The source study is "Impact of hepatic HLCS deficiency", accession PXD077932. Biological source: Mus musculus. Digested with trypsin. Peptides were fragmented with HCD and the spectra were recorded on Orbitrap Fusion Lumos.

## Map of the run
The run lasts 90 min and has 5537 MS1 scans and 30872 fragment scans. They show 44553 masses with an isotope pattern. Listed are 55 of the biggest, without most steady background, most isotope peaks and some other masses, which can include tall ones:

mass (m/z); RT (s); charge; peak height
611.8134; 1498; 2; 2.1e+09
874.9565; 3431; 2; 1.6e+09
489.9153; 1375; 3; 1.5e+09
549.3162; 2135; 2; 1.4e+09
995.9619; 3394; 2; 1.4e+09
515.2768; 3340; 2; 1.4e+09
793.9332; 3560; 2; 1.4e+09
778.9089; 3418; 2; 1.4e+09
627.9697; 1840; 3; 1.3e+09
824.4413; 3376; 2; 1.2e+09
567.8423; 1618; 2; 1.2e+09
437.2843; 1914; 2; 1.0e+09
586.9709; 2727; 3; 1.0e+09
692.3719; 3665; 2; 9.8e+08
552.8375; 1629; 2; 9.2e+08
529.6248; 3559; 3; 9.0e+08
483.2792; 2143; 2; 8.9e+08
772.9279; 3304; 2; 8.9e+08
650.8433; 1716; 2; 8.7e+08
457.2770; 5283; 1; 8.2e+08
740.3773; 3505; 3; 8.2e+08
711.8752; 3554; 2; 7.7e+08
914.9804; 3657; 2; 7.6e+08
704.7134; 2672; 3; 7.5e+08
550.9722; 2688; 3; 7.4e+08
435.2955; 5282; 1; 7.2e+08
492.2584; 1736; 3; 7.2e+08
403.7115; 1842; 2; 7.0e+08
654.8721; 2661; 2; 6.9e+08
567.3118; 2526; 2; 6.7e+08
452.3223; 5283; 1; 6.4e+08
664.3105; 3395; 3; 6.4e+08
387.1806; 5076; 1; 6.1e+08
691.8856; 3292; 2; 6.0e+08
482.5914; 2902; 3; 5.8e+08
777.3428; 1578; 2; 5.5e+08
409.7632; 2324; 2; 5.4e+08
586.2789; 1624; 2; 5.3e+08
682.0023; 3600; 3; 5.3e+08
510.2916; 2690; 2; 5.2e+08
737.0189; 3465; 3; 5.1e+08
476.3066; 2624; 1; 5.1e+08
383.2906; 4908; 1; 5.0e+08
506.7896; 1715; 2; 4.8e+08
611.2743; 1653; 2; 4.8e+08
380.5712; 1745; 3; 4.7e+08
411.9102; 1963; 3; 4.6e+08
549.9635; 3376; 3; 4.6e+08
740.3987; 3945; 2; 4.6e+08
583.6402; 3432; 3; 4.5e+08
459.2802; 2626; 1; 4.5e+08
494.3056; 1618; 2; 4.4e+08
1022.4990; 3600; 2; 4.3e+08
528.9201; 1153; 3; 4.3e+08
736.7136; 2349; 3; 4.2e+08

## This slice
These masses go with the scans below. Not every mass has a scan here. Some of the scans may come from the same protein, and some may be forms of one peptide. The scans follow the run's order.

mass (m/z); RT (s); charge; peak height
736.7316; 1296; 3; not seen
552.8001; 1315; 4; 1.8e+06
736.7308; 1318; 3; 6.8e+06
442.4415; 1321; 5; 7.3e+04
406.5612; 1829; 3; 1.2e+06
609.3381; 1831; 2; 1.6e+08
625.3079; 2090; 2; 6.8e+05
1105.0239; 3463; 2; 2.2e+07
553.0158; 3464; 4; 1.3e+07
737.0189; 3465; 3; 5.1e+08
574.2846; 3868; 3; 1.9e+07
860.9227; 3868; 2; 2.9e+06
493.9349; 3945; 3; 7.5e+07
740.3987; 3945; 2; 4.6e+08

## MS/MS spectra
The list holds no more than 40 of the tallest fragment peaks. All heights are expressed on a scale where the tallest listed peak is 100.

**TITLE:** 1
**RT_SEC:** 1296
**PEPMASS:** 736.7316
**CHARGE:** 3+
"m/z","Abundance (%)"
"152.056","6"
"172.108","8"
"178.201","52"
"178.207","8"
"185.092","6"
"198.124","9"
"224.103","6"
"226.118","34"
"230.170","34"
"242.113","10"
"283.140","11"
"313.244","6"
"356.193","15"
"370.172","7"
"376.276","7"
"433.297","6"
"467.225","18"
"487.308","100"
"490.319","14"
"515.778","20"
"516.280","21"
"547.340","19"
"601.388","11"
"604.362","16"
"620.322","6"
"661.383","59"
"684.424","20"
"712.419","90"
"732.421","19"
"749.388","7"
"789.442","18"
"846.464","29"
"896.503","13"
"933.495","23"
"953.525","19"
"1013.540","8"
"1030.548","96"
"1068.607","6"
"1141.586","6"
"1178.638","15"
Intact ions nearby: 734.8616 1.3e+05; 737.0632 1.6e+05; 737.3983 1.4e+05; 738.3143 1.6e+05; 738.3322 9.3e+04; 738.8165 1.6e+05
Rank 1: K[+229.1629]EPQPSGPQPSGGAGGGGGK[+229.1629]
Confidence in the match: firm, 98%
Protein: Mitochondrial inner membrane m-AAA protease component AFG3L2 (Afg3l2, Q8JZQ2)
Labelled peaks: internal PS 185.092, internal PQ-CO 198.124, internal PSG-H2O 224.103, internal PQ 226.118, cleaved tag 230.170, internal PSG 242.113, internal GPQ 283.140, internal QPSG 370.172, y1+ 376.276, y2+ 433.297, internal PQPSG 467.225, b2+ 487.308, y3+ 490.319, y11++ 515.778, y11++ iso1 516.280, y4+ 547.340, y5+ 604.362, y6+ 661.383, a4+ 684.424, b4+ 712.419, y7+ 732.421, y8+ 789.442, y9+ 846.464, b6+ 896.503, y10+ 933.495, b7+ 953.525, y11+ 1030.548, y12-NH3+ 1141.586, b9+ 1178.638

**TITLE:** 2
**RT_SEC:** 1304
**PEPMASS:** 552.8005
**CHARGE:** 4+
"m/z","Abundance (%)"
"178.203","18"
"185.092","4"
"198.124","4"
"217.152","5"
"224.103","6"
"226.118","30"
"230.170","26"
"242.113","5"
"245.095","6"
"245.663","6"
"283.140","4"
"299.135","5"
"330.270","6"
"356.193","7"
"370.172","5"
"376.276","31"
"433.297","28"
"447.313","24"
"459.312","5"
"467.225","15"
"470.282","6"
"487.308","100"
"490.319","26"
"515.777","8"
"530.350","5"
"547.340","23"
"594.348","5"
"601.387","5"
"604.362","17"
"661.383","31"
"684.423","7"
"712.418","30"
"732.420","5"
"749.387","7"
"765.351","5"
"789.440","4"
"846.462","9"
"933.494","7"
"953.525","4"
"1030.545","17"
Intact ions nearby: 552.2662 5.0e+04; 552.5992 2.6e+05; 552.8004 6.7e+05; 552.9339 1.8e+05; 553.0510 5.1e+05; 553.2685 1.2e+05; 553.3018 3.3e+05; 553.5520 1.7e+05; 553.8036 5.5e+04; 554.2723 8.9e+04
The same neutral mass as scan 1, in a different charge state and at about the same time. The peaks in common include scan 1's y5+, y6+, y7+, y8+, y9+, y10+, y11+ and y11++.
Rank 1: K[+229.1629]EPQPSGPQPSGGAGGGGGK[+229.1629]
Confidence in the match: good, 85%
Could also be: [+229.1629]-KEPQPSGPQPSGGAGGGGGK[+229.1629] (speculative, 15%)
Protein: Mitochondrial inner membrane m-AAA protease component AFG3L2 (Afg3l2, Q8JZQ2)
Labelled peaks, assuming the first: internal PS 185.092, internal PQ-CO 198.124, y2++ 217.152, internal PSG-H2O 224.103, internal PQ 226.118, cleaved tag 230.170, internal PSG 242.113, y3++ 245.663, internal GPQ 283.140, internal PSGG 299.135, a1+ 330.270, internal QPSG 370.172, y1+ 376.276, y2+ 433.297, a2+ 459.312, internal PQPSG 467.225, b2-NH3+ 470.282, b2+ 487.308, y3+ 490.319, y11++ 515.777, y4+ 547.340, y5+ 604.362, y6+ 661.383, a4+ 684.423, b4+ 712.418, y7+ 732.420, y8+ 789.440, y9+ 846.462, y10+ 933.494, b7+ 953.525, y11+ 1030.545

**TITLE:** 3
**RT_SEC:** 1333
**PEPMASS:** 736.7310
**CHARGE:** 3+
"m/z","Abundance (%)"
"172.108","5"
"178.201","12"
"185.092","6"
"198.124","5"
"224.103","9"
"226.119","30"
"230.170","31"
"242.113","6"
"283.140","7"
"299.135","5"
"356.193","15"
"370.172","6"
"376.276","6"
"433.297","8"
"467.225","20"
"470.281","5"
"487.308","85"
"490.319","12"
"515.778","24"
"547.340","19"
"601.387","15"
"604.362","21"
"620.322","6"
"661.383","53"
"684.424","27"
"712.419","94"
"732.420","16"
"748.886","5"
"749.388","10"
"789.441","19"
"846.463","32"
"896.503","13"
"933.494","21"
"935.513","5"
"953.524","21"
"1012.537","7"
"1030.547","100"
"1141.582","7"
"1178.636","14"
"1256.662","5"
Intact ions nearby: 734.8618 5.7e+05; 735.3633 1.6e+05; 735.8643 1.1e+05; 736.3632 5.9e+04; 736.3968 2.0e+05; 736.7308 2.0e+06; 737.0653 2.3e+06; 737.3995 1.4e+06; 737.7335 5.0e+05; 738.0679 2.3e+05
Same neutral mass as scan 2, at another charge and at about the same time. Shared peaks include scan 2's y5+, y6+, y7+, y8+, y9+, y10+, y11+ and y11++.
Rank 1: K[+229.1629]EPQPSGPQPSGGAGGGGGK[+229.1629]
Confidence in the match: good, 90%
Could also be: [+229.1629]-KEPQPSGPQPSGGAGGGGGK[+229.1629] (speculative, 5%)
Protein: Mitochondrial inner membrane m-AAA protease component AFG3L2 (Afg3l2, Q8JZQ2)
Labelled peaks, assuming the first: internal PS 185.092, internal PQ-CO 198.124, internal PSG-H2O 224.103, internal PQ 226.119, cleaved tag 230.170, internal PSG 242.113, internal GPQ 283.140, internal PSGG 299.135, internal QPSG 370.172, y1+ 376.276, y2+ 433.297, internal PQPSG 467.225, b2-NH3+ 470.281, b2+ 487.308, y3+ 490.319, y11++ 515.778, y4+ 547.340, y5+ 604.362, y6+ 661.383, a4+ 684.424, b4+ 712.419, y7+ 732.420, y16++ 748.886, y8+ 789.441, y9+ 846.463, b6+ 896.503, y10+ 933.494, b7-H2O+ 935.513, b7+ 953.524, y11-H2O+ 1012.537, y11+ 1030.547, y12-NH3+ 1141.582, b9+ 1178.636

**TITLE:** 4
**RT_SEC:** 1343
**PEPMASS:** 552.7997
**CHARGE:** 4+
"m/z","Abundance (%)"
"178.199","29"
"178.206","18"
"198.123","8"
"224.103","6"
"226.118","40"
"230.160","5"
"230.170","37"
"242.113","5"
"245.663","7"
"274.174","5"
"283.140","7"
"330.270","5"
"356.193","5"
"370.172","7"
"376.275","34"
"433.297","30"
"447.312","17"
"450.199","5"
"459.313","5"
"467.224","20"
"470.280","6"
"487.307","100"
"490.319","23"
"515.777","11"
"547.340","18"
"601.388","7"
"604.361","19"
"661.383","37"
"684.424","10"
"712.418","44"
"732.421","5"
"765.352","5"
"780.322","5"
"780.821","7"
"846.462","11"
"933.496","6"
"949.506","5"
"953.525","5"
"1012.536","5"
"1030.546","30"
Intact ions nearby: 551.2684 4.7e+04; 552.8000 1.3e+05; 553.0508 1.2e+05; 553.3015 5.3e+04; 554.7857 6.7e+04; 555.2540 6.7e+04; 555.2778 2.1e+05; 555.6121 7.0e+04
The same neutral mass as scan 3, in a different charge state and at about the same time. Shared peaks include that scan's y4+, y5+, y6+, y7+, y9+, y10+, y11+ and y11++.
Rank 1: K[+229.1629]EPQPSGPQPSGGAGGGGGK[+229.1629]
Confidence in the match: good, 85%
Could also be: [+229.1629]-KEPQPSGPQPSGGAGGGGGK[+229.1629] (speculative, 15%)
Protein: Mitochondrial inner membrane m-AAA protease component AFG3L2 (Afg3l2, Q8JZQ2)
Labelled peaks, assuming the first: internal PQ-CO 198.123, internal PSG-H2O 224.103, internal PQ 226.118, cleaved tag 230.170, internal PSG 242.113, y3++ 245.663, y4++ 274.174, internal GPQ 283.140, a1+ 330.270, internal QPSG 370.172, y1+ 376.275, y2+ 433.297, a2+ 459.313, internal PQPSG 467.224, b2-NH3+ 470.280, b2+ 487.307, y3+ 490.319, y11++ 515.777, y4+ 547.340, y5+ 604.361, y6+ 661.383, a4+ 684.424, b4+ 712.418, y7+ 732.421, y9+ 846.462, y10+ 933.496, b7+ 953.525, y11-H2O+ 1012.536, y11+ 1030.546

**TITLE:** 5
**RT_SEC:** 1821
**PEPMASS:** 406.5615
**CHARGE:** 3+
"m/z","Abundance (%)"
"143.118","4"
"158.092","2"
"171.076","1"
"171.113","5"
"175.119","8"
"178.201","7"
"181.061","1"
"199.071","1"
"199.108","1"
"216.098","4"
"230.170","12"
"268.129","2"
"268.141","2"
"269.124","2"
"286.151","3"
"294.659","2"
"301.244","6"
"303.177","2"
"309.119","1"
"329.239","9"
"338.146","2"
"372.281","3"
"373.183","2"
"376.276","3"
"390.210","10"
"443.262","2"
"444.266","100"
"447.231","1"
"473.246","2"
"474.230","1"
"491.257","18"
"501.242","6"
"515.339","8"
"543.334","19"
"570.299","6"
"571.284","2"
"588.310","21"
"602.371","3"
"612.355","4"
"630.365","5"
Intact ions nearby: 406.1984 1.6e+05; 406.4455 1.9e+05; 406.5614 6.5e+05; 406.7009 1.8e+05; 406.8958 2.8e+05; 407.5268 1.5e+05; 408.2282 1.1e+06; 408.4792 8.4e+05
Rank 1: [+229.1629]-VDVSPTSQR
Confidence in the match: firm, 99%
Protein: Aconitate hydratase, mitochondrial (Aco2, Q99KI0)
Labelled peaks: y1-NH3+ 158.092, internal PT-CO 171.113, y1+ 175.119, internal PT 199.108, internal SQ 216.098, cleaved tag 230.170, y2-NH3+ 286.151, y5++ 294.659, a1+ 301.244, y2+ 303.177, b1+ 329.239, y3-NH3+ 373.183, y3+ 390.210, b2+ 444.266, y4-H2O+ 473.246, y4-NH3+ 474.230, y4+ 491.257, a3+ 515.339, b3+ 543.334, y5-H2O+ 570.299, y5-NH3+ 571.284, y5+ 588.310, a4+ 602.371, b4-H2O+ 612.355, b4+ 630.365

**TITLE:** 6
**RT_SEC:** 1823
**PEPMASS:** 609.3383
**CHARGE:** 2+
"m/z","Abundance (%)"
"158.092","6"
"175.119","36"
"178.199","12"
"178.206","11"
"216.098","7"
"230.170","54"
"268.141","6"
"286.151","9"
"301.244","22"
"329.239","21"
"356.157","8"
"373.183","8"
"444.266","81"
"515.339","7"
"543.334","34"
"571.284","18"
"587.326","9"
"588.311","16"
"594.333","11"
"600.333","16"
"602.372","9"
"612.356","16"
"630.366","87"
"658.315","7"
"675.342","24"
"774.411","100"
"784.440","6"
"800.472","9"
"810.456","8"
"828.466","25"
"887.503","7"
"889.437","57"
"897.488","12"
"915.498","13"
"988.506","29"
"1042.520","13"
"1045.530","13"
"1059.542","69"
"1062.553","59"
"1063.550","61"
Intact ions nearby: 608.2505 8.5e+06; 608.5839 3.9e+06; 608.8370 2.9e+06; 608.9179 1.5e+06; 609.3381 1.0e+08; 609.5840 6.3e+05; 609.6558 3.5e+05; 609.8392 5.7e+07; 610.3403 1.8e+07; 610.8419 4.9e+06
Same neutral mass as scan 5, at another charge and at about the same time. Recurring here: scan 5's b1+, b2+, b3+, b4+, y1+ and y5+.
Rank 1: [+229.1629]-VDVSPTSQR
Confidence in the match: firm, 99%
Protein: Aconitate hydratase, mitochondrial (Aco2, Q99KI0)
Labelled peaks: y1-NH3+ 158.092, y1+ 175.119, internal SQ 216.098, cleaved tag 230.170, y2-NH3+ 286.151, a1+ 301.244, b1+ 329.239, y3-NH3+ 373.183, b2+ 444.266, a3+ 515.339, b3+ 543.334, y5-NH3+ 571.284, y5+ 588.311, parent-H2O++ 600.333, a4+ 602.372, b4-H2O+ 612.356, b4+ 630.366, y6-NH3+ 658.315, y6+ 675.342, y7+ 774.411, a6+ 800.472, b6-H2O+ 810.456, b6+ 828.466, a7+ 887.503, y8+ 889.437, b7-H2O+ 897.488, b7+ 915.498

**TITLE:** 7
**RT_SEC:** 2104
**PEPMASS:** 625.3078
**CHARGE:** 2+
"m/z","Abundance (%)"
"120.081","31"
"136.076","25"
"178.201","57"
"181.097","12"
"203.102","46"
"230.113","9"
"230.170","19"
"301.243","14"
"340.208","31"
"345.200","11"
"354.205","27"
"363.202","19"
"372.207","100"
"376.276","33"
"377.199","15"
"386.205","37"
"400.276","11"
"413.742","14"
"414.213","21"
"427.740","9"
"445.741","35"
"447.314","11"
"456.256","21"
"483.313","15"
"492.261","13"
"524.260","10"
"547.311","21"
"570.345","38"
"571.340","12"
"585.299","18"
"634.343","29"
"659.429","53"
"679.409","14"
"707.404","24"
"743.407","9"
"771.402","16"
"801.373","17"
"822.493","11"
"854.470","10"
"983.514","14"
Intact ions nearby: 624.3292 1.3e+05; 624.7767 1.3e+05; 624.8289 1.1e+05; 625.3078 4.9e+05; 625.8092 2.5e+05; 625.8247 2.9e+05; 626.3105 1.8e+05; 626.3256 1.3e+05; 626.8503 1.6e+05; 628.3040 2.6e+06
Rank 1: [+229.1629]-VAM[+15.9949]SHFEPS
Confidence in the match: firm, 98%
Protein: Aconitate hydratase, mitochondrial (Aco2, Q99KI0)
Labelled peaks: immonium F 120.081, y2+ 203.102, cleaved tag 230.170, a1+ 301.243, b5-H2O++ 377.199, b5++ 386.205, b2+ 400.276, b3-CH4SO+ 483.313, b7++ 524.260, b3+ 547.311, b4-CH4SO+ 570.345, b4+ 634.343, b5-CH4SO+ 707.404, a5+ 743.407, b5+ 771.402, b6-CH4SO+ 854.470, b7-CH4SO+ 983.514

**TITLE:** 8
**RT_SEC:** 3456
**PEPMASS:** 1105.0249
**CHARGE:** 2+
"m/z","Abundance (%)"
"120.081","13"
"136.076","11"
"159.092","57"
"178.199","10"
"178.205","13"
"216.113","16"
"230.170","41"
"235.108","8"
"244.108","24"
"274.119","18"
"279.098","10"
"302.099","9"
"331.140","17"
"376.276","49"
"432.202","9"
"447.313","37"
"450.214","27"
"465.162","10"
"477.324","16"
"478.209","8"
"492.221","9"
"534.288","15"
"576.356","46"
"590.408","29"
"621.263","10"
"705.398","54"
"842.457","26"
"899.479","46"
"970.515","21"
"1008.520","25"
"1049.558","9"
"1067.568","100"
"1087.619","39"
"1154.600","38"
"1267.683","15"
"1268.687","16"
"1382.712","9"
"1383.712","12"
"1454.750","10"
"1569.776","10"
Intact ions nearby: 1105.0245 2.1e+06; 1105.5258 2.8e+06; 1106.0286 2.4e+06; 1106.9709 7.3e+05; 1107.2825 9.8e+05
Rank 1: FSGWYDADLSPAGHEEAK[+229.1629]
Confidence in the match: firm, 99%
Protein: Phosphoglycerate mutase 1 (Pgam1, Q9DBJ1)
Labelled peaks: immonium F 120.081, immonium Y 136.076, immonium W 159.092, internal GW-CO 216.113, cleaved tag 230.170, b2+ 235.108, internal GW 244.108, b3-H2O+ 274.119, internal YD 279.098, internal DAD 302.099, internal SGW 331.140, y1+ 376.276, y2+ 447.313, a4+ 450.214, internal YDAD 465.162, b4+ 478.209, internal PAGHE 492.221, y3+ 576.356, internal PAGHEE 621.263, y4+ 705.398, y5+ 842.457, y6+ 899.479, y7+ 970.515, y8-H2O+ 1049.558, y8+ 1067.568, y9+ 1154.600, y10+ 1267.683, y10+ iso1 1268.687, y11+ 1382.712, y11+ iso1 1383.712

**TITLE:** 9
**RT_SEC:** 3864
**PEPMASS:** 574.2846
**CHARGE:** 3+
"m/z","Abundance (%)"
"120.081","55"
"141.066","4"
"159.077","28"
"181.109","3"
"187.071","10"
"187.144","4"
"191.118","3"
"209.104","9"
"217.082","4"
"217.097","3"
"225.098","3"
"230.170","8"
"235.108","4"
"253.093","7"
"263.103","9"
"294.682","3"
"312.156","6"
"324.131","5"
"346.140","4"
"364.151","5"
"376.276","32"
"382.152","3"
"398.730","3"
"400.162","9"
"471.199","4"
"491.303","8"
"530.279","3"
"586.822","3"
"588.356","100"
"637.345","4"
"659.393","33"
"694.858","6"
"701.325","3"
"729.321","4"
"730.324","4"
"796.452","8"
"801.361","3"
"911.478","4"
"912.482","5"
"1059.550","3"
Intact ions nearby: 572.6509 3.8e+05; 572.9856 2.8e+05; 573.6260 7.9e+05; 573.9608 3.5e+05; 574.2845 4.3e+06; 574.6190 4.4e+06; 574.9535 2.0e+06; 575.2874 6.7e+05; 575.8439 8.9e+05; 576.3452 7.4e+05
Rank 1: DAFDTLFDHAPDK[+229.1629]
Confidence in the match: firm, 99%
Protein: Alpha-parvin (Parva, Q9EPC1) (or a close relative)
Labelled peaks: immonium F 120.081, a2+ 159.077, internal HA-CO 181.109, b2+ 187.071, internal HA 209.104, internal DT 217.082, internal DH-CO 225.098, cleaved tag 230.170, internal FD-CO 235.108, internal DH 253.093, internal FD 263.103, y3++ 294.682, internal DHA 324.131, internal FDT-H2O 346.140, internal FDT 364.151, y1+ 376.276, y5++ 398.730, internal FDH 400.162, internal FDHA 471.199, y2+ 491.303, y3+ 588.356, y4+ 659.393, y5+ 796.452, y6+ 911.478, y6+ iso1 912.482

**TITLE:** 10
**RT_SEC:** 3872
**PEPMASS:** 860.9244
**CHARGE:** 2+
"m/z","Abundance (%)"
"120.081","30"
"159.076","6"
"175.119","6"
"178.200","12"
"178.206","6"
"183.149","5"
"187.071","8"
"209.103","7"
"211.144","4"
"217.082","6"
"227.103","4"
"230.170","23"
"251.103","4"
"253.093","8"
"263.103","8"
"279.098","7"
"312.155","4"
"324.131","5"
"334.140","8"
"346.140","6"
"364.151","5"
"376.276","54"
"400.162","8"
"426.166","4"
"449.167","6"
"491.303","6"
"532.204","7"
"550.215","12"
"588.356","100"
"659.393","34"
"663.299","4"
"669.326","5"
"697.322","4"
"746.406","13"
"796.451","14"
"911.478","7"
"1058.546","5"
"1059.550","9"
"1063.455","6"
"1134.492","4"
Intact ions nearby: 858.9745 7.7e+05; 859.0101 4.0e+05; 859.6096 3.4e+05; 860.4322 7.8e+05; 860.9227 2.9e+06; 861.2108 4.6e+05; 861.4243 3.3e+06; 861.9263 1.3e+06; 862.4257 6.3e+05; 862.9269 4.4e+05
The same neutral mass as scan 9, in a different charge state and at about the same time. Recurring here: scan 9's b2+, y1+, y2+, y3+, y4+, y5+ and y6+.
Rank 1: DAFDTLFDHAPDK[+229.1629]
Confidence in the match: firm, 99%
Protein: Alpha-parvin (Parva, Q9EPC1) (or a close relative)
Labelled peaks: immonium F 120.081, a2+ 159.076, b2+ 187.071, internal HA 209.103, internal DT 217.082, cleaved tag 230.170, internal DH 253.093, internal FD 263.103, internal DHA 324.131, b3+ 334.140, internal FDT-H2O 346.140, internal FDT 364.151, y1+ 376.276, internal FDH 400.162, b4+ 449.167, y2+ 491.303, b5-H2O+ 532.204, b5+ 550.215, y3+ 588.356, y4+ 659.393, b6+ 663.299, y5+ 796.451, y6+ 911.478, y7+ 1058.546

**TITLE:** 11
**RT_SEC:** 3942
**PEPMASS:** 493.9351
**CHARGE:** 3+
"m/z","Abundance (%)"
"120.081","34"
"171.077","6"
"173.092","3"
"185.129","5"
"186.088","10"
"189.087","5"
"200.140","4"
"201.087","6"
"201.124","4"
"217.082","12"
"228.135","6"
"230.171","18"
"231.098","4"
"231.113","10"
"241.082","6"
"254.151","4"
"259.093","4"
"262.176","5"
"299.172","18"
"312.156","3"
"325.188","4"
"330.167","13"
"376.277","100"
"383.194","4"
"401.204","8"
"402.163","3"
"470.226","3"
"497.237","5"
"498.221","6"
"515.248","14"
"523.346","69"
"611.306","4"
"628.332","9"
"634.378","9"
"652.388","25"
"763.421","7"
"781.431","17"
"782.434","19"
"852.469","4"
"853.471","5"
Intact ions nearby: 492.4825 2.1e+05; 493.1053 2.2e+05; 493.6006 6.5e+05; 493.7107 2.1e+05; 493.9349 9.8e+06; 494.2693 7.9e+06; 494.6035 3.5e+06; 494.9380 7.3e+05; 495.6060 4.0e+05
Rank 1: TDIANLAEEFK[+229.1629]
Confidence in the match: firm, 99%
Protein: Aconitate hydratase, mitochondrial (Aco2, Q99KI0)
Labelled peaks: immonium F 120.081, internal AE-CO 173.092, internal IA 185.129, internal AN 186.088, a2+ 189.087, internal NL-CO 200.140, internal AE 201.087, b2+ 217.082, internal NL 228.135, cleaved tag 230.171, internal EE-CO 231.098, internal EE-H2O 241.082, internal EE 259.093, y2++ 262.176, internal IAN 299.172, b3-H2O+ 312.156, b3+ 330.167, y1+ 376.277, b4-H2O+ 383.194, b4+ 401.204, b5-H2O+ 497.237, b5-NH3+ 498.221, b5+ 515.248, y2+ 523.346, b6-NH3+ 611.306, b6+ 628.332, y3-H2O+ 634.378, y3+ 652.388, y4-H2O+ 763.421, y4+ 781.431, y5+ 852.469

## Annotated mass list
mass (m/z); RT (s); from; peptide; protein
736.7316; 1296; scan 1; K[+229.1629]EPQPSGPQPSGGAGGGGGK[+229.1629]; Afg3l2
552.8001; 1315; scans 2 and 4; K[+229.1629]EPQPSGPQPSGGAGGGGGK[+229.1629] (site uncertain); Afg3l2
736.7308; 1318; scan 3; K[+229.1629]EPQPSGPQPSGGAGGGGGK[+229.1629] (site uncertain); Afg3l2
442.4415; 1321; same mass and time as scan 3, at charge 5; K[+229.1629]EPQPSGPQPSGGAGGGGGK[+229.1629] (site uncertain); Afg3l2
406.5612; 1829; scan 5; [+229.1629]-VDVSPTSQR; Aco2
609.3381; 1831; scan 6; [+229.1629]-VDVSPTSQR; Aco2
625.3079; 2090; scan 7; [+229.1629]-VAM[+15.9949]SHFEPS; Aco2
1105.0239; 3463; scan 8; FSGWYDADLSPAGHEEAK[+229.1629]; Pgam1
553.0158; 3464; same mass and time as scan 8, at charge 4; FSGWYDADLSPAGHEEAK[+229.1629]; Pgam1
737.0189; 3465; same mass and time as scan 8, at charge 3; FSGWYDADLSPAGHEEAK[+229.1629]; Pgam1
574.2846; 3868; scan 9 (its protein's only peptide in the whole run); DAFDTLFDHAPDK[+229.1629]; Parva (or a close relative) (rests on one peptide)
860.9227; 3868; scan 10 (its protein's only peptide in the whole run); DAFDTLFDHAPDK[+229.1629]; Parva (or a close relative) (rests on one peptide)
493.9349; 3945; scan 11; TDIANLAEEFK[+229.1629]; Aco2
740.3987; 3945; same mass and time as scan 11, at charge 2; TDIANLAEEFK[+229.1629]; Aco2

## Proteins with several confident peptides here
- Scans 5, 6, 7 and 11: 3 peptides of Aconitate hydratase, mitochondrial (Aco2, Q99KI0). These scans cover residues 32-40, 313-323 and 556-564 of its 780 residues.